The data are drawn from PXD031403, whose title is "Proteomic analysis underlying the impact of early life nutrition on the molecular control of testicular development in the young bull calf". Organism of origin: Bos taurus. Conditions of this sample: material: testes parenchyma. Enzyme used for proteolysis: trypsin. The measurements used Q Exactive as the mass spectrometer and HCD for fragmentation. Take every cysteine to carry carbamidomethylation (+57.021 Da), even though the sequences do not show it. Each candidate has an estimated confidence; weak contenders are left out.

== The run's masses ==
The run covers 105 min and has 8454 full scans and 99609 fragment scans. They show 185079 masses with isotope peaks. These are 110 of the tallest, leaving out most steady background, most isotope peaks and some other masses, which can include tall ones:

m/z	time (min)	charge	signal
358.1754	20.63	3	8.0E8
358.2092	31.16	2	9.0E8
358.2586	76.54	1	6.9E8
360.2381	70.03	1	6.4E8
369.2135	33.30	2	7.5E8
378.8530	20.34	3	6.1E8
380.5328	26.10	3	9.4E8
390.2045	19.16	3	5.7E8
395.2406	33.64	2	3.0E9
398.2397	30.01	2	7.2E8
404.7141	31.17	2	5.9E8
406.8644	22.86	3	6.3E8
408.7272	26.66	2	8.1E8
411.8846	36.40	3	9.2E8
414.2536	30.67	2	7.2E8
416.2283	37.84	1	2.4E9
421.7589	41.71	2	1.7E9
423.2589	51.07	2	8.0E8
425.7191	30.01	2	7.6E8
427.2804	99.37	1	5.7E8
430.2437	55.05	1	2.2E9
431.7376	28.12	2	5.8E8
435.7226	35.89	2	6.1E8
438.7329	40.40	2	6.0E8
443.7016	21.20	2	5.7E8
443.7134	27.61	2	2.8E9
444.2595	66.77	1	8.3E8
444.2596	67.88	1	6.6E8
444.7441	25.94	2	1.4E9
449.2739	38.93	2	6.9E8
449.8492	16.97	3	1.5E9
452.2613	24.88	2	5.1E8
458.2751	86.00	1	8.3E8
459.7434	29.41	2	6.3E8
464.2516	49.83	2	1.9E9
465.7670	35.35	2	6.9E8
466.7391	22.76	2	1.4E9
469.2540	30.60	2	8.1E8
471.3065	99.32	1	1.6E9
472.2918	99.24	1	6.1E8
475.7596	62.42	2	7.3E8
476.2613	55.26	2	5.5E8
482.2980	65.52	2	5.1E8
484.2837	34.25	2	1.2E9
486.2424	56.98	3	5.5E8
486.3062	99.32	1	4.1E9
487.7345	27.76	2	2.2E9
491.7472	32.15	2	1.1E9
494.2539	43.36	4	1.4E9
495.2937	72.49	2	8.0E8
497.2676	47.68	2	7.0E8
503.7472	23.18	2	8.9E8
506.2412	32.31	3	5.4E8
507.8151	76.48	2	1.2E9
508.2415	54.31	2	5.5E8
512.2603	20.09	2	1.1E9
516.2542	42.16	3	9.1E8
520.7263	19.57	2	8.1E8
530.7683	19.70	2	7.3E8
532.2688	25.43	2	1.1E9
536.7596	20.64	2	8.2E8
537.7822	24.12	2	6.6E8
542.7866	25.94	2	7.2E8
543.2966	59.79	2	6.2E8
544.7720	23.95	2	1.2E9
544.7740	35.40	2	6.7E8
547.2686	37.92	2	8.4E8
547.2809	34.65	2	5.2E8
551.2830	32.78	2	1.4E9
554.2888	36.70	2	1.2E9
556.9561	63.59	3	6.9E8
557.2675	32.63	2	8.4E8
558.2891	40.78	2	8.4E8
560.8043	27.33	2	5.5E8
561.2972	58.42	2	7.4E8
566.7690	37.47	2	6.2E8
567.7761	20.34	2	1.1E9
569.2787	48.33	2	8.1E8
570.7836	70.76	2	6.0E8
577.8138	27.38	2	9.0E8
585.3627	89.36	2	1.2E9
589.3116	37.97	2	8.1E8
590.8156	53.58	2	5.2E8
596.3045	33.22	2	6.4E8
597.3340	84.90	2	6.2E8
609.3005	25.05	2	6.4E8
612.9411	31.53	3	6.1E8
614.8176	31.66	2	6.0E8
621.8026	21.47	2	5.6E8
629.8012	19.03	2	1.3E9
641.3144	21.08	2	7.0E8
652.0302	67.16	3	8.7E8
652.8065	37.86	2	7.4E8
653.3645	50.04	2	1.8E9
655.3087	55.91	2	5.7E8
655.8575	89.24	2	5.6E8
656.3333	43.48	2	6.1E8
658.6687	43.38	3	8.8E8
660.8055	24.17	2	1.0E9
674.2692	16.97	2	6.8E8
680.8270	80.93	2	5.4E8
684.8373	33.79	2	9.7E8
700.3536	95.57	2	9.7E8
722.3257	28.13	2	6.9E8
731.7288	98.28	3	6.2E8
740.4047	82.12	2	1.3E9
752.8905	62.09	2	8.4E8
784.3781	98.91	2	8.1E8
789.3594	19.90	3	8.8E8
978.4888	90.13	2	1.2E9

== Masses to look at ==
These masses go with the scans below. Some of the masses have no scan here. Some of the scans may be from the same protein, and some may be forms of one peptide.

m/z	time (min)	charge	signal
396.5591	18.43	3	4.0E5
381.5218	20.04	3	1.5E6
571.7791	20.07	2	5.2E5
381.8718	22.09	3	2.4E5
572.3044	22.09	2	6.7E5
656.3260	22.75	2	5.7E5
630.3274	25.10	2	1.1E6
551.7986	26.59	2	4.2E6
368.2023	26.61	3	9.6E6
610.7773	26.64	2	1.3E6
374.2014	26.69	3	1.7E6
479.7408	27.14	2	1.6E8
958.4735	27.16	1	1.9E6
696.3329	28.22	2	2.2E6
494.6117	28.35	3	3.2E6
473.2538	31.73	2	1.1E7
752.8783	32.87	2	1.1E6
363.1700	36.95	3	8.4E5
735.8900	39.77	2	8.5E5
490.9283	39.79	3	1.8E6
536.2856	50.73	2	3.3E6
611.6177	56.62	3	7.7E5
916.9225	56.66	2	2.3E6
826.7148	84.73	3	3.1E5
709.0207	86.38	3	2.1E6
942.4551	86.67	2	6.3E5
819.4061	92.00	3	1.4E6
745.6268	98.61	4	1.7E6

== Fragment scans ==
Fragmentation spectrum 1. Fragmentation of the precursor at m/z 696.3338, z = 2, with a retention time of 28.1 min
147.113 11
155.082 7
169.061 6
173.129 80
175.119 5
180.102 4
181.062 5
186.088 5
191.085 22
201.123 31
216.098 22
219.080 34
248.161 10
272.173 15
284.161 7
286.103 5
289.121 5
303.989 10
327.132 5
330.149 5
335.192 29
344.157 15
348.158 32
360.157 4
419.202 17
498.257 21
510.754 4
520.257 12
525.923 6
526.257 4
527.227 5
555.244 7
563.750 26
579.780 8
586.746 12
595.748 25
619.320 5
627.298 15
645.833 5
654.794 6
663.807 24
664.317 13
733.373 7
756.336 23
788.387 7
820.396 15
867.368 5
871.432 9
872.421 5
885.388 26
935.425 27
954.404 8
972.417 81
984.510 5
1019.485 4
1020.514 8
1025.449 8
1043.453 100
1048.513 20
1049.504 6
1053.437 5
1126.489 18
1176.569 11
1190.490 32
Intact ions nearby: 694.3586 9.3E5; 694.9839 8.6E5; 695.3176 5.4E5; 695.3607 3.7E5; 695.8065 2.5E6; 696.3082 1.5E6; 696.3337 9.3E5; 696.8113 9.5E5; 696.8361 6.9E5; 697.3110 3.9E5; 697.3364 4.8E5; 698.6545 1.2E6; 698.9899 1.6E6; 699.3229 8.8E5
Labelled peaks:
m/z 175.12: y1+
m/z 216.10: b2+
m/z 272.17: y2+
m/z 327.13: b3-NH3+
m/z 344.16: b3+
m/z 419.20: y3+
m/z 520.26: y4+
m/z 555.24: b5-NH3+
m/z 579.78: y10-H2O++
m/z 619.32: y5+
m/z 733.37: y6+
m/z 820.40: y7+
m/z 871.43: y8-CH4SO+
m/z 872.42: b8+
m/z 935.43: y8+
m/z 984.51: y9-CH4SO+
m/z 1048.51: y9+
m/z 1176.57: y10+
Leading candidate: SQQLDSNVTM(+15.99)PR
Estimated probability: 99%
Not ruled out: none in contention
Looks chimeric with: SLM(+15.99)ASEEEYSTK [z=2] - y1+ 147.11, b2+ 201.12, y2+ 248.16, y3+ 335.19, b3+ 348.16, y4+ 498.26, y5+ 627.30, y7+ 885.39, y8+ 972.42, y9+ 1043.45, y10+ 1190.49

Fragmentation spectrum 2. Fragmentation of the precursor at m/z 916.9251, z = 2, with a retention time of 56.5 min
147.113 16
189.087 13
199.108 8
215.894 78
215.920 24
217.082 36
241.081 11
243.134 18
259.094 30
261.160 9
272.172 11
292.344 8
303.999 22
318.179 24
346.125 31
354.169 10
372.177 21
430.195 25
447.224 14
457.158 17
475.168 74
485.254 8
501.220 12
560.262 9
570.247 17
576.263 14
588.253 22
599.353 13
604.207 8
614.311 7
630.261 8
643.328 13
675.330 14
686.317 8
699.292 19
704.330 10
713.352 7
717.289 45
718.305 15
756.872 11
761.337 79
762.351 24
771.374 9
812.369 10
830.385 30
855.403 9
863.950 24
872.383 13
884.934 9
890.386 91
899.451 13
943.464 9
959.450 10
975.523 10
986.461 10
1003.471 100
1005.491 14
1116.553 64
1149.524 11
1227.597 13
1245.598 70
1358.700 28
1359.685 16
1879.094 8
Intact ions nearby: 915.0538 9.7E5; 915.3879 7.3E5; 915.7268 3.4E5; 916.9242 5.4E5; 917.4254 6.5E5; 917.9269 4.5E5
Labelled peaks:
m/z 147.11: y1+
m/z 189.09: a2+
m/z 217.08: b2+
m/z 241.08: internal EE-H2O
m/z 243.13: internal EI
m/z 259.09: internal EE
m/z 261.16: y2+
m/z 318.18: y3+
m/z 346.13: b3+
m/z 354.17: internal EEI-H2O
m/z 372.18: internal EEI
m/z 430.20: y4-NH3+
m/z 447.22: y4+
m/z 457.16: b4-H2O+
m/z 475.17: b4+
m/z 501.22: internal EEEI
m/z 570.25: b5-H2O+
m/z 576.26: y5+
m/z 588.25: b5+
m/z 686.32: y6-H2O+
m/z 699.29: b6-H2O+
m/z 704.33: y6+
m/z 717.29: b6+
m/z 761.34: y7+
m/z 812.37: b7-H2O+
m/z 830.39: b7+
m/z 872.38: y8-H2O+
m/z 890.39: y8+
m/z 943.46: b8+
m/z 1003.47: y9+
m/z 1116.55: y10+
m/z 1227.60: y11-H2O+
m/z 1245.60: y11+
Leading candidate: SEEEIEIIEGQEEGNK
Estimated probability: 99%
Not ruled out: none in contention

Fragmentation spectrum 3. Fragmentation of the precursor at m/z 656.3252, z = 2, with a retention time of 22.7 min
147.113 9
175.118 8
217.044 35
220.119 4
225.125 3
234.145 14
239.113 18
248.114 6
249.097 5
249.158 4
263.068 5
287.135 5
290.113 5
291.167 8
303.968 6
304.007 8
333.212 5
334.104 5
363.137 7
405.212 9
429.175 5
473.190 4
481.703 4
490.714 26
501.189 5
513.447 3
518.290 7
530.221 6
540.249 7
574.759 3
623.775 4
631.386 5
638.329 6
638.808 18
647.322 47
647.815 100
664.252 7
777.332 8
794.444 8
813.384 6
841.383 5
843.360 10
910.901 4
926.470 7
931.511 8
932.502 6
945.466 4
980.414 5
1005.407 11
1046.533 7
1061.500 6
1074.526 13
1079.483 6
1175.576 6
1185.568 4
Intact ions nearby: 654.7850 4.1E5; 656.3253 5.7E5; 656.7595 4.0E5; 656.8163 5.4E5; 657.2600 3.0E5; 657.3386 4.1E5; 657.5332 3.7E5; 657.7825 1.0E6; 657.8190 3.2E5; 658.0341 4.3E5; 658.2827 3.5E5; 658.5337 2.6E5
Labelled peaks:
m/z 147.11: y1+
m/z 234.15: y2+
m/z 248.11: b2-H2O+
m/z 249.10: b2-NH3+
m/z 291.17: y3+
m/z 363.14: b3-H2O+
m/z 405.21: y4+
m/z 501.19: b4-NH3+
m/z 518.29: y5+
m/z 574.76: b10-NH3++
m/z 631.39: y6+
m/z 647.32: precursor-H2O++
m/z 647.82: precursor-NH3++
m/z 664.25: b5-NH3+
m/z 777.33: b6-NH3+
m/z 794.44: y7+
m/z 931.51: y8+
m/z 1046.53: y9+
m/z 1061.50: b9-NH3+
Leading candidate: QHDHYILNGSK
Estimated probability: 99%
Not ruled out: none in contention

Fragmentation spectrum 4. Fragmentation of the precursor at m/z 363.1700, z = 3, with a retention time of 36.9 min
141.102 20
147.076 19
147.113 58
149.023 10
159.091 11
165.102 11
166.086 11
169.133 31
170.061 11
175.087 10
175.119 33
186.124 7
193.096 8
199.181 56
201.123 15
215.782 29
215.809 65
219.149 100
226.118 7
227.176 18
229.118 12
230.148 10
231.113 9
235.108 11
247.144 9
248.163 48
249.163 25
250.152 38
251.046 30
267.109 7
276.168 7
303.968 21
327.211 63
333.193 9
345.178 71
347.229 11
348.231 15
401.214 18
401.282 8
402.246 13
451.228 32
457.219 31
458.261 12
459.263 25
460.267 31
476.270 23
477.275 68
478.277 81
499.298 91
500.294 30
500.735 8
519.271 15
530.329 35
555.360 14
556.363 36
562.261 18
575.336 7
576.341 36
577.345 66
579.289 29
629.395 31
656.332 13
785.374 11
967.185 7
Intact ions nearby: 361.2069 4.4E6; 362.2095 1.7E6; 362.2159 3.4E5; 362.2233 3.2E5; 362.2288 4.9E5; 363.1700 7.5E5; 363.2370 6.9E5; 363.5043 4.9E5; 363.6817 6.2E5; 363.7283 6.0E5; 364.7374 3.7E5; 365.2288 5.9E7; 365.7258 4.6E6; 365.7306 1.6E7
Labelled peaks:
m/z 147.08: a2+
m/z 147.11: y1+
m/z 159.09: immonium W
m/z 333.19: y2+
m/z 457.22: y7++
m/z 500.74: y8++
m/z 519.27: y3+
m/z 656.33: y4+
m/z 785.37: y5+
Leading candidate: SSGAEHWWK
Estimated probability: 90%
Not ruled out: none in contention

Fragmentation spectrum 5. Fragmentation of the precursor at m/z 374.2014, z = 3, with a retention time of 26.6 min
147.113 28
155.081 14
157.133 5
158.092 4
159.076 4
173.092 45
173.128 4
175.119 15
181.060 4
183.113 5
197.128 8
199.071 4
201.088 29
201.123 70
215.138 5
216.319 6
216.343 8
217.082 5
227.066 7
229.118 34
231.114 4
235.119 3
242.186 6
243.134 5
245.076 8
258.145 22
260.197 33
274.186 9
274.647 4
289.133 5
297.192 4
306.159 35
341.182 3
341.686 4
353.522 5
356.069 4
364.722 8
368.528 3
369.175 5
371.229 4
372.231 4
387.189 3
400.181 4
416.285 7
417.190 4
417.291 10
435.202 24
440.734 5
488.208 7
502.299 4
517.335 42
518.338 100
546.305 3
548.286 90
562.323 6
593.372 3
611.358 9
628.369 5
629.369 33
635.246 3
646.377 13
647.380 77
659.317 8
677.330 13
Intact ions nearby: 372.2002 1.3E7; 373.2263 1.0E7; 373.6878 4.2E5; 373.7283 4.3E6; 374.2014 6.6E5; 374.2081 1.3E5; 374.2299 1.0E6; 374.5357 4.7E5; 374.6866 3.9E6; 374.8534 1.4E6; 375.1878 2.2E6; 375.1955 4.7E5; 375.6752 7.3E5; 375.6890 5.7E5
Labelled peaks: none
Leading candidate: no reliable match

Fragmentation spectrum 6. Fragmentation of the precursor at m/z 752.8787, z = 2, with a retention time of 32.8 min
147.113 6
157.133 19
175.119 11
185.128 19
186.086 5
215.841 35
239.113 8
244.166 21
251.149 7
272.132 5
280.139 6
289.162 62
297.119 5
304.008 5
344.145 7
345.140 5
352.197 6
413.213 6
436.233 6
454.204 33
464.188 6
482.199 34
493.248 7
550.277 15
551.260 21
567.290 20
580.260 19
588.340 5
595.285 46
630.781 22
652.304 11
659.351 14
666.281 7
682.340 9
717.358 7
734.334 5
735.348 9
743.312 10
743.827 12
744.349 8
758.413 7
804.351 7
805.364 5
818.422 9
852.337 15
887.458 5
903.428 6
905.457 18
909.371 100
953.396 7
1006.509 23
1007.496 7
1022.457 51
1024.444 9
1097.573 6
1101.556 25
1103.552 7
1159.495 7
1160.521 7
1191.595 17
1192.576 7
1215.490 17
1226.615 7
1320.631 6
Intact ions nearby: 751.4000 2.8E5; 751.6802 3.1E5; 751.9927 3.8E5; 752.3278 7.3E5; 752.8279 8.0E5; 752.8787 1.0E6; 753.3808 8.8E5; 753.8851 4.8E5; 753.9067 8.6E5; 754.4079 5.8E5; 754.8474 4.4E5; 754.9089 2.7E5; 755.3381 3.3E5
Labelled peaks:
m/z 147.11: y1+
m/z 157.13: a2+
m/z 185.13: b2+
m/z 244.17: y2+
m/z 588.34: y6+
m/z 652.30: y13-NH3++
m/z 717.36: y14++
m/z 818.42: y8+
m/z 887.46: y9-H2O+
m/z 905.46: y9+
m/z 1006.51: y10+
m/z 1191.60: y12+
m/z 1320.63: y13+
Leading candidate: ALEGQTSTESSGLPK
Estimated probability: 99%
Not ruled out: none in contention

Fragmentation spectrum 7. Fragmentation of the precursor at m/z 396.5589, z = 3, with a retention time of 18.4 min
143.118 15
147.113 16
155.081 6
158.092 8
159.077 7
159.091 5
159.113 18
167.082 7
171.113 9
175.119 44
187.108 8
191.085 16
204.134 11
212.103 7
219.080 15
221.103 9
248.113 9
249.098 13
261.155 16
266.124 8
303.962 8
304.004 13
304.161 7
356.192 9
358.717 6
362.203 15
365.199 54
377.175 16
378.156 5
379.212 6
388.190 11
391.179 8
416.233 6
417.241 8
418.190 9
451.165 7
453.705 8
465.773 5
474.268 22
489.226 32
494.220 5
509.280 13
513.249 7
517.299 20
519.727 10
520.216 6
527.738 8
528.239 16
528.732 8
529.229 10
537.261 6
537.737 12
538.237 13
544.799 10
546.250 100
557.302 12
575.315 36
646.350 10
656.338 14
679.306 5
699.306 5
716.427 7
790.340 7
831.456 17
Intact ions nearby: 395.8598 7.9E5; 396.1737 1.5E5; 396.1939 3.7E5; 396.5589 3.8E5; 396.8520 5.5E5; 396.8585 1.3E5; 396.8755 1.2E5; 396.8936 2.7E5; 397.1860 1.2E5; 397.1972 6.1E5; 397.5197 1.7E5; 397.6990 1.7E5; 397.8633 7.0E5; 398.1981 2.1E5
Labelled peaks:
m/z 143.12: a2+
m/z 147.11: y1+
m/z 171.11: b2+
m/z 358.72: y7++
m/z 416.23: y8++
m/z 465.77: y9++
m/z 509.28: y10++
m/z 517.30: y5+
m/z 544.80: y11++
m/z 716.43: y7+
m/z 831.46: y8+
Leading candidate: VASVDAKPTATK
Estimated probability: 90%
Not ruled out: none in contention

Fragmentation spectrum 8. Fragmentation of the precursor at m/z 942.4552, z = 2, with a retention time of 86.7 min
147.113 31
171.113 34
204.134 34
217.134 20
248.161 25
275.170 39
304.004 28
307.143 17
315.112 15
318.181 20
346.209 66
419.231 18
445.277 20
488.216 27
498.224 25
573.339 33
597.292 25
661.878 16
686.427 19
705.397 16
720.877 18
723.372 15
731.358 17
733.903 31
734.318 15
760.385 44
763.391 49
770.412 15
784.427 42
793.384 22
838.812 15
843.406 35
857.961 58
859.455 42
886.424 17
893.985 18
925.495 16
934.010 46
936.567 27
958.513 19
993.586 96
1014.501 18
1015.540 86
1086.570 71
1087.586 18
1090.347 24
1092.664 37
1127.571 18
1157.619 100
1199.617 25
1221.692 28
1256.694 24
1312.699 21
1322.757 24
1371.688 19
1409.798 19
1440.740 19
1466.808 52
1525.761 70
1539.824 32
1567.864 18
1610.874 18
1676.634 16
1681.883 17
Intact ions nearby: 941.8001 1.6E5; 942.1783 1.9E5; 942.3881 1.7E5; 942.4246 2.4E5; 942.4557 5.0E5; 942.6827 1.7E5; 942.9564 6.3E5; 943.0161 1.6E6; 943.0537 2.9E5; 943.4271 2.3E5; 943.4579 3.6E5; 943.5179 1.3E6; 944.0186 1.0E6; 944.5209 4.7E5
Labelled peaks:
m/z 147.11: y1+
m/z 171.11: a2+
m/z 248.16: y2+
m/z 723.37: y6+
m/z 763.39: y13++
m/z 843.41: y14++
m/z 886.42: y7+
m/z 1014.50: y8+
m/z 1127.57: y9+
m/z 1371.69: y11+
m/z 1525.76: y13+
Leading candidate: TPCPGPFLQYNFDVTK
Estimated probability: 99%
Not ruled out: none in contention
Looks chimeric with: VAFTGSTEVGHLIQVAAGK [z=2] - y2+ 204.13, y3+ 275.17, b3+ 318.18, y4+ 346.21, b4+ 419.23, y5+ 445.28, y6+ 573.34, y9+ 936.57, y10+ 993.59, y12+ 1221.69, b14+ 1440.74, b15+ 1539.82, b17+ 1681.88

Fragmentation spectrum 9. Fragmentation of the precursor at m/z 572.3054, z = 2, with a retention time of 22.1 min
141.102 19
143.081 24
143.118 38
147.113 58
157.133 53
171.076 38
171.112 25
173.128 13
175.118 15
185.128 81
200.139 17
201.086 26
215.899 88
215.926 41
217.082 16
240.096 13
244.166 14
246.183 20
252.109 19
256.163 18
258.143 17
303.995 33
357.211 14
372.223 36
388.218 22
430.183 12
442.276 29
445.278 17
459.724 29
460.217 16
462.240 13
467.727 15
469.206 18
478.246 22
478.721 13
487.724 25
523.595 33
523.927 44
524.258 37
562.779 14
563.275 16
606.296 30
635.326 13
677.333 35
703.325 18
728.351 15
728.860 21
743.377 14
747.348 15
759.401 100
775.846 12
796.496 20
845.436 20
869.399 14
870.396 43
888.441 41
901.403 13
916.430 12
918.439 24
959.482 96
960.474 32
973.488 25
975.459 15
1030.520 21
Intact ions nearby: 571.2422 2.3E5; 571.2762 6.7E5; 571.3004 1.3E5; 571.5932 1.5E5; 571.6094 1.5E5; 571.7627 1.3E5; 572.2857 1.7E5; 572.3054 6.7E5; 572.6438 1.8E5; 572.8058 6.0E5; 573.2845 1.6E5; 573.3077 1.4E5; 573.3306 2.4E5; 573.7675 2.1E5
Labelled peaks:
m/z 147.11: y1+
m/z 157.13: a2+
m/z 185.13: b2+
m/z 246.18: y2+
m/z 256.16: b3+
m/z 357.21: y3-NH3+
m/z 445.28: y4+
m/z 759.40: y7+
m/z 888.44: y8+
m/z 959.48: y9+
m/z 1030.52: y10+
Leading candidate: LAAEGEQAQVK
Estimated probability: 99%
Not ruled out: none in contention

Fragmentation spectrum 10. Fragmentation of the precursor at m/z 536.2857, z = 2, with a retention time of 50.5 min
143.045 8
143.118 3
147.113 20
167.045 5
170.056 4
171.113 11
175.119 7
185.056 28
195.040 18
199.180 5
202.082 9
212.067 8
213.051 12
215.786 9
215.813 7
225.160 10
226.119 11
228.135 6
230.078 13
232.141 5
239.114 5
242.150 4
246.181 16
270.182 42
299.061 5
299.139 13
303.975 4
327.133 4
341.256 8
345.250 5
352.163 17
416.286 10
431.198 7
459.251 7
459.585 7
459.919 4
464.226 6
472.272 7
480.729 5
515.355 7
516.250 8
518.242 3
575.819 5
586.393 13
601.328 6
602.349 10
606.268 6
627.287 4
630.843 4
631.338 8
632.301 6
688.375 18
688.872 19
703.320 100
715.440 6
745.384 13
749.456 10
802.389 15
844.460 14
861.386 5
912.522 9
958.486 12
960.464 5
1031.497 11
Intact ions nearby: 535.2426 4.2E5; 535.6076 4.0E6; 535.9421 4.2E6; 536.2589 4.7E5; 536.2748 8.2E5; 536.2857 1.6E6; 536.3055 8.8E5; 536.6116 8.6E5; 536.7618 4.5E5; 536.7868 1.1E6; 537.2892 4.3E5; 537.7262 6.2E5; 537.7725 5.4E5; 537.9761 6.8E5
Labelled peaks:
m/z 143.12: a2+
m/z 171.11: b2+
m/z 175.12: y1+
m/z 232.14: y2+
m/z 270.18: b3+
m/z 352.16: y6++
m/z 606.27: y5+
m/z 703.32: y6+
m/z 802.39: y7+
m/z 958.49: y9+
Leading candidate: LGVVPNMEGR
Estimated probability: 99%
Not ruled out: none in contention
Looks chimeric with: DNPQTHYYAVAVVK [z=3] - y1+ 147.11, b2+ 230.08, y2+ 246.18, b3+ 327.13, y3+ 345.25, y4+ 416.29, y5+ 515.36, y6+ 586.39, y7+ 749.46, y8+ 912.52

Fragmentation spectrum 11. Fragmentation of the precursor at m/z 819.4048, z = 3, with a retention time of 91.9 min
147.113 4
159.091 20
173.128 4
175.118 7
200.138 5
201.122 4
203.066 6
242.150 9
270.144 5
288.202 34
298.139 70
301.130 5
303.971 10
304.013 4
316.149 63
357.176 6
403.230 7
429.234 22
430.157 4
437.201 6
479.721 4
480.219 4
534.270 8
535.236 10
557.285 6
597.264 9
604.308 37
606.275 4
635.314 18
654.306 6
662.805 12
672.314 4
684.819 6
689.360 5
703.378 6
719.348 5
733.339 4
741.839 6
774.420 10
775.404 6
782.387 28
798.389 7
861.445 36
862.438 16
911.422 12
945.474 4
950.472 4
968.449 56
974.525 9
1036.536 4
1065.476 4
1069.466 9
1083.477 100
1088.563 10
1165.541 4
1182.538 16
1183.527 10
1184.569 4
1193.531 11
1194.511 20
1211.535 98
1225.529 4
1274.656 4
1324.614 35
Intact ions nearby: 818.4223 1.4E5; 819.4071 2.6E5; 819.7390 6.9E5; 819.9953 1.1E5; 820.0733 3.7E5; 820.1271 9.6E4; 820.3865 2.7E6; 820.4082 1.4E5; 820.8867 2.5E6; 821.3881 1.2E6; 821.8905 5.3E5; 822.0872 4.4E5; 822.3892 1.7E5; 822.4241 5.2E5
Labelled peaks:
m/z 147.11: y1+
m/z 159.09: immonium W
m/z 535.24: b10++
m/z 604.31: y5+
m/z 684.82: b12++
m/z 703.38: y6+
m/z 741.84: b13++
m/z 774.42: y7+
m/z 798.39: b14++
m/z 861.45: y8+
m/z 974.53: y9+
m/z 1069.47: b10+
m/z 1088.56: y10+
m/z 1165.54: b11-NH3+
m/z 1182.54: b11+
m/z 1274.66: y11+
Leading candidate: TGPFAEHSNQLWNISAVPSWSK
Estimated probability: 90%
Not ruled out: none in contention
Looks chimeric with: DSLLQDGEFTMDLR [z=2] - y1+ 175.12, b2+ 203.07, y2+ 288.20, b3+ 316.15, y3+ 403.23, b4+ 429.23, y4+ 534.27, y5+ 635.31, b6+ 672.31, y6+ 782.39, y7+ 911.42, y8+ 968.45, y9+ 1083.48, y10+ 1211.54, y11+ 1324.61

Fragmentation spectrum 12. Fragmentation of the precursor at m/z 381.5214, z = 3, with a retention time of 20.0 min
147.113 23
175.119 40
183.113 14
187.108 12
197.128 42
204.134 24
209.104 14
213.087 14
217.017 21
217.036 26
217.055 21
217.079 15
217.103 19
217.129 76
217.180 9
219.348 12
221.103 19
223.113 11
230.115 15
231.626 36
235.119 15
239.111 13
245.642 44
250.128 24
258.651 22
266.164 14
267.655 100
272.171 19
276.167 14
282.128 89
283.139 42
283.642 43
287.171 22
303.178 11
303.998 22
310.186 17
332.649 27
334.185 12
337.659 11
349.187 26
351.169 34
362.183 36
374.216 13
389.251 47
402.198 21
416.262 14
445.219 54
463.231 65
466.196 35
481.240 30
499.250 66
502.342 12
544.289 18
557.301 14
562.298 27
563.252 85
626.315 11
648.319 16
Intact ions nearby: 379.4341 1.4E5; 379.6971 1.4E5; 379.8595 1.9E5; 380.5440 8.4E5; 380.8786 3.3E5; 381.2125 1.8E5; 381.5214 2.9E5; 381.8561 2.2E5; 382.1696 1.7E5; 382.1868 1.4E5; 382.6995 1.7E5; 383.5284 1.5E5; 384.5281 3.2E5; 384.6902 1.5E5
Labelled peaks:
m/z 147.11: y1+
m/z 187.11: y2-NH3+
m/z 204.13: y2+
m/z 250.13: y5-CH4SO++
m/z 282.13: y5++
m/z 287.17: y3-CH4SO+
m/z 351.17: y3+
m/z 362.18: b3-H2O+
m/z 402.20: y4-CH4SO+
m/z 463.23: b4-H2O+
m/z 466.20: y4+
m/z 481.24: b4+
m/z 499.25: y5-CH4SO+
m/z 562.30: b5-H2O+
m/z 563.25: y5+
Leading candidate: EIHTVPDM(+15.99)GK
Estimated probability: 99%
Not ruled out: none in contention

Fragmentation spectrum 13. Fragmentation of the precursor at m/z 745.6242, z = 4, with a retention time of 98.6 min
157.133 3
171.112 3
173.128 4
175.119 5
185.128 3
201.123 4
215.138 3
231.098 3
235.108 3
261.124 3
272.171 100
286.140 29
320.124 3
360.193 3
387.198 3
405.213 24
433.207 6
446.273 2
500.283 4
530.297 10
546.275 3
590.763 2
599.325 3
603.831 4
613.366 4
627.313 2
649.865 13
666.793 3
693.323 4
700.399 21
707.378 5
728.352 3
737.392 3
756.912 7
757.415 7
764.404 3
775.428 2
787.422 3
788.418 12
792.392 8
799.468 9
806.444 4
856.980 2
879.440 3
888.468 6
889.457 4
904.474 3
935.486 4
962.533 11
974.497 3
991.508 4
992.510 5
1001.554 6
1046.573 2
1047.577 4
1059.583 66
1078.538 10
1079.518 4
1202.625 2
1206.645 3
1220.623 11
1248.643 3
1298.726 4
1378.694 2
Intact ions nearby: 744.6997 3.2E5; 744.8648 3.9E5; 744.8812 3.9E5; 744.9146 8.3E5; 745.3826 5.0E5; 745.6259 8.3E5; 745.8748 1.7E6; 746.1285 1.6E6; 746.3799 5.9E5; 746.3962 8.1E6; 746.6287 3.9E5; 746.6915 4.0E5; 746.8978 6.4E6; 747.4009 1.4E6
Labelled peaks:
m/z 157.13: a2+
m/z 175.12: y1+
m/z 185.13: b2+
m/z 546.28: y4+
m/z 590.76: b11++
m/z 649.87: y11++
m/z 707.38: y12++
m/z 756.91: y13++
m/z 757.42: y13++ M+1
m/z 787.42: y6+
m/z 806.44: y14++
m/z 856.98: y15++
m/z 888.47: y7+
m/z 1001.55: y8+
m/z 1298.73: y11+
Leading candidate: IAQNDHDLGDTSTVVDPSIITQLFSHR
Estimated probability: 90%
Not ruled out: none in contention
Looks chimeric with: LGDFPYVSILDPR [z=2] - b2+ 171.11, y2+ 272.17, b3+ 286.14, y3+ 387.20, b4+ 433.21, y4+ 500.28, y5+ 613.37, b6+ 693.32, y6+ 700.40, b7+ 792.39, y7+ 799.47, y8+ 962.53, b9+ 992.51, y9+ 1059.58, y10+ 1206.65, b11+ 1220.62, y12+ 1378.69

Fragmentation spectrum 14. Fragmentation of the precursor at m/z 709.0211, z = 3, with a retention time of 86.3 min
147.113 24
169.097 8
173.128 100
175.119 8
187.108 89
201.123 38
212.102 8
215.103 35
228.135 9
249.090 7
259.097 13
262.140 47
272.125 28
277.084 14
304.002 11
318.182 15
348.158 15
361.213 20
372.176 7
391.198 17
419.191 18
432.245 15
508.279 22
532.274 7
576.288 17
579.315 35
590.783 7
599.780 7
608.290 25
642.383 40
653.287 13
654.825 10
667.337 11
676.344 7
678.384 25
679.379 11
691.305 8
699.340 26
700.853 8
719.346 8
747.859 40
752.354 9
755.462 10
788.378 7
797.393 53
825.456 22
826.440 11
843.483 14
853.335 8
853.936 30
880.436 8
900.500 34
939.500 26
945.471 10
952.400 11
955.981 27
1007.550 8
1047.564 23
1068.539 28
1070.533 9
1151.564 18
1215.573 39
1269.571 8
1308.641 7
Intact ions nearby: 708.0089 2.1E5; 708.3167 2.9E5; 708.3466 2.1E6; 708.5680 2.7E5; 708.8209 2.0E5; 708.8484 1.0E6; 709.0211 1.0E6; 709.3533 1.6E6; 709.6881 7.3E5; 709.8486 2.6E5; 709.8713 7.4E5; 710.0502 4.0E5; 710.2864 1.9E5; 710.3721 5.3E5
Labelled peaks:
m/z 147.11: y1+
m/z 187.11: a2+
m/z 215.10: b2+
m/z 262.14: y2+
m/z 272.13: b3+
m/z 318.18: internal GFI
m/z 391.20: a4+
m/z 419.19: b4+
m/z 432.25: y4+
m/z 532.27: b5+
m/z 642.38: y6+
m/z 654.83: y12++
m/z 719.35: y13++
m/z 747.86: y14++
m/z 755.46: y7+
m/z 788.38: y15-H2O++
m/z 797.39: y15++
m/z 853.94: y16++
m/z 955.98: y18++
m/z 1007.55: y9+
m/z 1308.64: y12+
Leading candidate: DVGFIVGEGEDHDIPIGIDK
Estimated probability: 99%
Not ruled out: none in contention
Looks chimeric with: TVM(+15.99)ENFVAFVDK [z=2] - b2+ 201.12, b3+ 348.16, y4+ 508.28, y5+ 579.32, y6+ 678.38, y7+ 825.46, y8+ 939.50, y9+ 1068.54, y10+ 1215.57

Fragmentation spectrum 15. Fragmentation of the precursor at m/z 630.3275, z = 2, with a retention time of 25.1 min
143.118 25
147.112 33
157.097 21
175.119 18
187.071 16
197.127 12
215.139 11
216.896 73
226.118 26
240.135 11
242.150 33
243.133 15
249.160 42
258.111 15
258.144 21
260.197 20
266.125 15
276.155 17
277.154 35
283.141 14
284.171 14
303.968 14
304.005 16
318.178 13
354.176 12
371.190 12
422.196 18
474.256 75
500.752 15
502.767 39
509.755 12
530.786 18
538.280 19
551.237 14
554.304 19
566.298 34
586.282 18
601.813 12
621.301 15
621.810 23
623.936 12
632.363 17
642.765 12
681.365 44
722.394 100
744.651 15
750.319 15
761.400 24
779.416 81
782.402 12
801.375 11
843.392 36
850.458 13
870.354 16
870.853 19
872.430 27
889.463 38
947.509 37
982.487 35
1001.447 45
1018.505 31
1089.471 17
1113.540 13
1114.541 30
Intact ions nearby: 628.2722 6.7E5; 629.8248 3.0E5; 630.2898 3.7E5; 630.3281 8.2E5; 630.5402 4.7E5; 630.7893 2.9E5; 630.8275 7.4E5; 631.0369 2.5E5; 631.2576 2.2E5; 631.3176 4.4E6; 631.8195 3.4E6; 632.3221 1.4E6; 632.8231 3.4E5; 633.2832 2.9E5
Labelled peaks:
m/z 147.11: y1+
m/z 242.15: b3+
m/z 258.14: y2-H2O+
m/z 276.16: y2+
m/z 371.19: b4+
m/z 500.75: y8-H2O++
m/z 509.76: y8++
m/z 566.30: y9++
m/z 601.81: y10++
m/z 621.81: precursor-NH3++
m/z 632.36: y5+
m/z 761.40: y6+
m/z 872.43: y7-NH3+
m/z 889.46: y7+
m/z 1018.51: y8+
m/z 1113.54: b10+
Leading candidate: GALEQEVKEEK
Estimated probability: 99%
Not ruled out: none in contention
Looks chimeric with: GEAGPAGPAGPAGPR [z=2] - y1+ 175.12, b2+ 187.07, y6+ 554.30, y8+ 722.39, y9+ 779.42, y11+ 947.51

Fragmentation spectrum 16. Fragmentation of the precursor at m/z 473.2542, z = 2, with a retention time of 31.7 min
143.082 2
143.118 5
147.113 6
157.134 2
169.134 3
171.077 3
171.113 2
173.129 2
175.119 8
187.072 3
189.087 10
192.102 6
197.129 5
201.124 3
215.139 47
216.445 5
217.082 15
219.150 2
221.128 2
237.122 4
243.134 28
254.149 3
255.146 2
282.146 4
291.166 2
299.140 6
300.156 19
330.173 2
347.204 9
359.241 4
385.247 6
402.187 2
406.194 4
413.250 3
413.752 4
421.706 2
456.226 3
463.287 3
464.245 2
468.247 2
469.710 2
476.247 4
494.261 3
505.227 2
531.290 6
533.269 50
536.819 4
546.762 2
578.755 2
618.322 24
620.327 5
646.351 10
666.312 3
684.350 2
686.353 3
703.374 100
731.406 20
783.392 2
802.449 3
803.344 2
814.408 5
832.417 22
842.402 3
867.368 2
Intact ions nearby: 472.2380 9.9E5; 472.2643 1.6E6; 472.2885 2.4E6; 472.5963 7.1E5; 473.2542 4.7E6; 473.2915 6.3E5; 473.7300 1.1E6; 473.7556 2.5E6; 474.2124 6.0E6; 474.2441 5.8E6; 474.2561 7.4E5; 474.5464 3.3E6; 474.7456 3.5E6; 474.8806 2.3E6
Labelled peaks:
m/z 143.12: internal GI-CO
m/z 171.11: internal GI
m/z 175.12: y1+
m/z 187.07: internal EG
m/z 215.14: a2+
m/z 243.13: b2+
m/z 282.15: b3-H2O+
m/z 300.16: b3+
m/z 347.20: y3+
m/z 464.25: precursor-H2O++
m/z 476.25: y4+
m/z 533.27: y5+
m/z 646.35: y6+
m/z 686.35: y7-NH3+
m/z 703.37: y7+
m/z 814.41: y8-H2O+
m/z 832.42: y8+
Leading candidate: LEGIGEATR
Estimated probability: 99%
Not ruled out: none in contention

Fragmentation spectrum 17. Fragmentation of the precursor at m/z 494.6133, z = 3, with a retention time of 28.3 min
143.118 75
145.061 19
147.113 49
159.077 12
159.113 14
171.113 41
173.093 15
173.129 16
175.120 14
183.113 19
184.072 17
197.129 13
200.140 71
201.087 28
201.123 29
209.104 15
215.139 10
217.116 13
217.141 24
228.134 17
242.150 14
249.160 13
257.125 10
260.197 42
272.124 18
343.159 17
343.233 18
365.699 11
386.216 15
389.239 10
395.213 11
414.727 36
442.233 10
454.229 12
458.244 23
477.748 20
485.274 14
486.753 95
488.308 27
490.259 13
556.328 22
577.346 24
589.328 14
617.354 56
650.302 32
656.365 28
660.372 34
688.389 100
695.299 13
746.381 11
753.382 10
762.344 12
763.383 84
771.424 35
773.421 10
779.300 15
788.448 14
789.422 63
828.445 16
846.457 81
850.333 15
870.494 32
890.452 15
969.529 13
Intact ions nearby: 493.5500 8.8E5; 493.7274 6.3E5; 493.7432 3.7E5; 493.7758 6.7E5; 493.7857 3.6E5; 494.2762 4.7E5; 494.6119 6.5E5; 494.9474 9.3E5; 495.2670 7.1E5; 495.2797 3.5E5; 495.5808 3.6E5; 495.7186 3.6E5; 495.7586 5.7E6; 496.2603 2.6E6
Labelled peaks:
m/z 143.12: a2+
m/z 147.11: y1+
m/z 171.11: b2+
m/z 242.15: b3+
m/z 272.12: internal AEA
m/z 343.16: internal AEAA
m/z 343.23: y3+
m/z 386.22: y7++
m/z 442.23: b5+
m/z 577.35: y5+
m/z 656.37: y13++
m/z 771.42: y7+
m/z 870.49: y8+
Leading candidate: AVAEAAVVGHPHPVK
Estimated probability: 99%
Not ruled out: none in contention
Looks chimeric with: VTEAVDVTR [z=2] - y1+ 175.12, b2+ 201.12, y4+ 490.26, y5+ 589.33, y6+ 660.37, y8+ 890.45

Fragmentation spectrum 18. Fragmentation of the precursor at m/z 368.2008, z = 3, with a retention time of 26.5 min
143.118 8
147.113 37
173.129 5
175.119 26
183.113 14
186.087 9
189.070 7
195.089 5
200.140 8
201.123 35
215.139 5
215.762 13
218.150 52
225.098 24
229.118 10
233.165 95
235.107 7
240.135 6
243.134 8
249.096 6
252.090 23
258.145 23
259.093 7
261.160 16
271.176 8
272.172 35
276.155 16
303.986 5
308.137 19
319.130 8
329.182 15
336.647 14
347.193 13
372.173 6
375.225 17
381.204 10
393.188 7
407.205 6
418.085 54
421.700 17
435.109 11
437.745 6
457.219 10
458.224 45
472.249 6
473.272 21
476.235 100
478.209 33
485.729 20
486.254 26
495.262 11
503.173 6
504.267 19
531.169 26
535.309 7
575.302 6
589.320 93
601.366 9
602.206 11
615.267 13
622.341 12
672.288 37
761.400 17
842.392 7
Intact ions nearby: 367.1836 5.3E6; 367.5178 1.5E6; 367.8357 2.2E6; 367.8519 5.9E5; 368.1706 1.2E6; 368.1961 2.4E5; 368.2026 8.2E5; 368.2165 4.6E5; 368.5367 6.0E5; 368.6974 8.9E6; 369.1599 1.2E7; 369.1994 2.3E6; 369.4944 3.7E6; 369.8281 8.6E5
Labelled peaks:
m/z 147.11: y1+
m/z 201.12: a2+
m/z 229.12: b2+
m/z 381.20: y6++
m/z 437.75: y7++
m/z 473.27: y4+
m/z 486.25: y8-H2O++
m/z 495.26: y8++
m/z 601.37: y5+
m/z 761.40: y6+
Leading candidate: LDICKPQTK
Estimated probability: 90%
Not ruled out: none in contention
Looks chimeric with: MGAGLGHGMDR [z=3] - y1+ 175.12, b2+ 189.07, y4+ 478.21, y5+ 615.27, y6+ 672.29, y8+ 842.39

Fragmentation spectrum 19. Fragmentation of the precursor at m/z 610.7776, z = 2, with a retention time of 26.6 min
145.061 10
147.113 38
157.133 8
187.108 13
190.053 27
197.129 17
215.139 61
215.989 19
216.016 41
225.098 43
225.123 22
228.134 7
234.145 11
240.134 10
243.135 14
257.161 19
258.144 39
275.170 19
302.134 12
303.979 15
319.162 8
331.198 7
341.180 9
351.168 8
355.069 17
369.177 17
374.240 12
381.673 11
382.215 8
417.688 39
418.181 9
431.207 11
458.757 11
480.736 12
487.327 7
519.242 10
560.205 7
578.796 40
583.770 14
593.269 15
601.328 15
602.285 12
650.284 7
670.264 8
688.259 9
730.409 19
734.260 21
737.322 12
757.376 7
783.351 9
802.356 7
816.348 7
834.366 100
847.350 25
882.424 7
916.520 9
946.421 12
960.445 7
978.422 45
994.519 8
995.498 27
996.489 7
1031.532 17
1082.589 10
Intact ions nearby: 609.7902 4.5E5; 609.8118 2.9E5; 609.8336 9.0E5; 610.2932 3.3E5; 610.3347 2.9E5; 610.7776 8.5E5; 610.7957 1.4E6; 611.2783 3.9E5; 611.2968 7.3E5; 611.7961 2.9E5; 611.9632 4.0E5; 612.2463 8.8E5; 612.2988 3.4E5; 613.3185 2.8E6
Labelled peaks:
m/z 147.11: y1+
m/z 215.14: a2+
m/z 225.12: b2-H2O+
m/z 243.14: b2+
m/z 257.16: y2-H2O+
m/z 258.14: y2-NH3+
m/z 275.17: y2+
m/z 369.18: b4-H2O+
m/z 417.69: y7++
m/z 519.24: y4+
m/z 560.21: internal PSMDE
m/z 650.28: y5+
m/z 688.26: internal PSMDEQ
m/z 737.32: y6+
m/z 834.37: y7+
m/z 978.42: y9+
Leading candidate: EIGSPSMDEQK
Estimated probability: 99%
Not ruled out: none in contention

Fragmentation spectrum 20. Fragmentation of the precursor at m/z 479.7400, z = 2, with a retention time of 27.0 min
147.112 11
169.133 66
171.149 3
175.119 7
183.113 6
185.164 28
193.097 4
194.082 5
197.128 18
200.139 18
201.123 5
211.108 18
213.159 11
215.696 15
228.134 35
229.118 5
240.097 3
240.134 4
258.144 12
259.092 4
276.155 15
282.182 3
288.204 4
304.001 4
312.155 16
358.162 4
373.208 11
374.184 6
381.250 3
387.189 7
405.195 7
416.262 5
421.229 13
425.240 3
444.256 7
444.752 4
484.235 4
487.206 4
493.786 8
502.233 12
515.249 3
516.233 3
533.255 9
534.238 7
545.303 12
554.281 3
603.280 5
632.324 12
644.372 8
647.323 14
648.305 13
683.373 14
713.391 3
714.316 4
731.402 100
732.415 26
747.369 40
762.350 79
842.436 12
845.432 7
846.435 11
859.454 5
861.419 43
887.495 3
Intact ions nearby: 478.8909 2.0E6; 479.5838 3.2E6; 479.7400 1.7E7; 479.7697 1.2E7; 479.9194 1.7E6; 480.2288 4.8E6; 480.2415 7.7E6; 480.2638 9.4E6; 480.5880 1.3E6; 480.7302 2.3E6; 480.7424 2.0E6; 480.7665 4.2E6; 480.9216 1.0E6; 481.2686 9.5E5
Labelled peaks:
m/z 147.11: y1+
m/z 169.13: a2+
m/z 197.13: b2+
m/z 258.14: y2-H2O+
m/z 276.16: y2+
m/z 312.16: b3+
m/z 358.16: internal DLE
m/z 387.19: y3-H2O+
m/z 405.20: y3+
m/z 425.24: b4+
m/z 487.21: internal DLEE
m/z 516.23: y4-H2O+
m/z 534.24: y4+
m/z 554.28: b5+
m/z 647.32: y5+
m/z 762.35: y6+
m/z 861.42: y7+
Leading candidate: PVDLEEEK
Estimated probability: 99%
Not ruled out: none in contention

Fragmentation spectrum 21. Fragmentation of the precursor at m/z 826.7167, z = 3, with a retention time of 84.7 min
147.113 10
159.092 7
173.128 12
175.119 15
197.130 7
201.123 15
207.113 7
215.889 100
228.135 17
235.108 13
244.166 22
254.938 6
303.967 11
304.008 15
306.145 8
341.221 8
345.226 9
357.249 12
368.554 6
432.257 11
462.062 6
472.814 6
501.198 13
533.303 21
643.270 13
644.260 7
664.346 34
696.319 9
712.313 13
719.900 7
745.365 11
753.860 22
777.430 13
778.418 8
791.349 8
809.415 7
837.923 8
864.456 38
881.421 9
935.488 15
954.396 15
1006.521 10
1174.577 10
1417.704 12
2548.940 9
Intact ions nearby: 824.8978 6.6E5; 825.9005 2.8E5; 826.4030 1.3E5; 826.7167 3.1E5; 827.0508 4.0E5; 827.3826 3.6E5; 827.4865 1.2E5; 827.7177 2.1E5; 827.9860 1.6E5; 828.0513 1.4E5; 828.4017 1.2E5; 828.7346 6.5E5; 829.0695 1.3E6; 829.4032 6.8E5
Labelled peaks:
m/z 175.12: y1+
m/z 306.15: b3+
m/z 345.23: y3+
m/z 432.26: y4+
m/z 533.30: y5+
m/z 664.35: y6+
m/z 696.32: y15-H2O++
m/z 745.37: y16-NH3++
m/z 753.86: y16++
m/z 777.43: y7+
m/z 864.46: y8+
m/z 935.49: y9+
m/z 954.40: b8-H2O+
m/z 1006.52: y10+
Leading candidate: FASYCLTEPGSGSDAASLMTSAVR
Estimated probability: 90%
Not ruled out: none in contention

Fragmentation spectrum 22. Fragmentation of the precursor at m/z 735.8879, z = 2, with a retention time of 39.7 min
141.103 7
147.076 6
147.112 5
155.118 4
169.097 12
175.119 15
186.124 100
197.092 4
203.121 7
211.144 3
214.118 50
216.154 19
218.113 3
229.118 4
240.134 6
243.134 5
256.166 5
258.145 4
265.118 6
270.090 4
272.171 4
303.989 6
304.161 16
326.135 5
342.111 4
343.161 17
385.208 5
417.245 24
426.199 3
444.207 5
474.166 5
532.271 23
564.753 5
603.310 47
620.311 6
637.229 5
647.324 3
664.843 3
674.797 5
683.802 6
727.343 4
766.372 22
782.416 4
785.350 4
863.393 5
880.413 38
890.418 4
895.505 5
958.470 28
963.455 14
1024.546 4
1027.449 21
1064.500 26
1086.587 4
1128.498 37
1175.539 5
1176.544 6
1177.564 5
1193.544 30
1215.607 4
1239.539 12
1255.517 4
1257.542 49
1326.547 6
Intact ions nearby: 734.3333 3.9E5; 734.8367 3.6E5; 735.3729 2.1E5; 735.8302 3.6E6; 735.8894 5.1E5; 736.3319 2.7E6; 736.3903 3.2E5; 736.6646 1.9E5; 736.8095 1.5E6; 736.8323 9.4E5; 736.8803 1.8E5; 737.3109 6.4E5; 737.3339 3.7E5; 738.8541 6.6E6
Labelled peaks:
m/z 147.11: y1+
m/z 256.17: b3+
m/z 258.15: y2-H2O+
m/z 385.21: b4+
m/z 647.32: y5+
m/z 664.84: y11++
m/z 958.47: y8+
m/z 1215.61: y10+
Leading candidate: AALEKPVDLEEEK
Estimated probability: 90%
Not ruled out: none in contention
Looks chimeric with: NVETM(+15.99)NYADIER [z=2] - y1+ 175.12, b2+ 214.12, y2+ 304.16, b3+ 343.16, y3+ 417.25, b4+ 444.21, y4+ 532.27, y5+ 603.31, y6+ 766.37, y7+ 880.41, y8+ 1027.45, y9+ 1128.50, y10+ 1257.54

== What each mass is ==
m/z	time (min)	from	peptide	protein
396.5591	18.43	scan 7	VASVDAKPTATK	H1-1
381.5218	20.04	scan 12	EIHTVPDM(+15.99)GK	PTPA
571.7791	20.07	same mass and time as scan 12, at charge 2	EIHTVPDM(+15.99)GK	PTPA
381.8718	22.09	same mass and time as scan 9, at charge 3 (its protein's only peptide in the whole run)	LAAEGEQAQVK	E4F1 (rests on one peptide)
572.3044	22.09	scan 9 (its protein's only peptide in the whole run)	LAAEGEQAQVK	E4F1 (rests on one peptide)
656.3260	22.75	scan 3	QHDHYILNGSK	ACAD8
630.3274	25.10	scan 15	GALEQEVKEEK	CLGN
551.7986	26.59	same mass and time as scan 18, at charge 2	LDICKPQTK	CLGN
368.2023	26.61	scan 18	LDICKPQTK	CLGN
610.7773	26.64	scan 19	EIGSPSMDEQK	FKBP5
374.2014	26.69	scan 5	unknown	-
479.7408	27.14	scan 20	PVDLEEEK	CLGN
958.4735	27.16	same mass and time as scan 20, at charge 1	PVDLEEEK	CLGN
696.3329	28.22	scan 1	SQQLDSNVTM(+15.99)PR	GEMIN2
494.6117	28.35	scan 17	AVAEAAVVGHPHPVK	ACSS2
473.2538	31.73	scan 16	LEGIGEATR	FDXR
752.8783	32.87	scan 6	ALEGQTSTESSGLPK	SH3D19
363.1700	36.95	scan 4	SSGAEHWWK	IPO9
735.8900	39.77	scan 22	AALEKPVDLEEEK	CLGN
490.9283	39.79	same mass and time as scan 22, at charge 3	AALEKPVDLEEEK	CLGN
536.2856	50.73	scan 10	LGVVPNMEGR	FDXR
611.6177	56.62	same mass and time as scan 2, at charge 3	SEEEIEIIEGQEEGNK	CLGN
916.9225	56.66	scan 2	SEEEIEIIEGQEEGNK	CLGN
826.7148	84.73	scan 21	FASYCLTEPGSGSDAASLMTSAVR	ACAD8
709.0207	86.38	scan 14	DVGFIVGEGEDHDIPIGIDK	FKBP5
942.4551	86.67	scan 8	TPCPGPFLQYNFDVTK	ACSS2
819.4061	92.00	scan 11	TGPFAEHSNQLWNISAVPSWSK	PTPA
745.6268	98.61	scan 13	IAQNDHDLGDTSTVVDPSIITQLFSHR	ACSS2

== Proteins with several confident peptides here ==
- Scans 2, 15, 18, 20 and 22: 5 peptides of Calmegin (CLGN, Q3SYT6). These scans cover residues 504-536 and 556-571 of its 606 residues.
- Scans 3 and 21: 2 peptides of Isobutyryl-CoA dehydrogenase, mitochondrial (ACAD8, Q0NXR6). These scans cover residues 156-190 of its 416 residues.
- Scans 8, 13 and 17: 3 peptides of Propionate--CoA ligase (ACSS2, A0A3Q1MB37). These scans cover residues 151-166, 684-698 and 761-787 of its 792 residues.
- Scans 10 and 16: 2 peptides of NADPH:adrenodoxin oxidoreductase, mitochondrial (FDXR, P08165). These scans cover residues 334-342 and 378-387 of its 492 residues.
- Scans 11 and 12: 2 peptides of Serine/threonine-protein phosphatase 2A activator (PTPA, Q2KJ44). These scans cover residues 29-38 and 265-286 of its 324 residues.
- Scans 14 and 19: 2 peptides of peptidylprolyl isomerase (FKBP5, G3MXV0). These scans cover residues 185-204 and 442-452 of its 457 residues.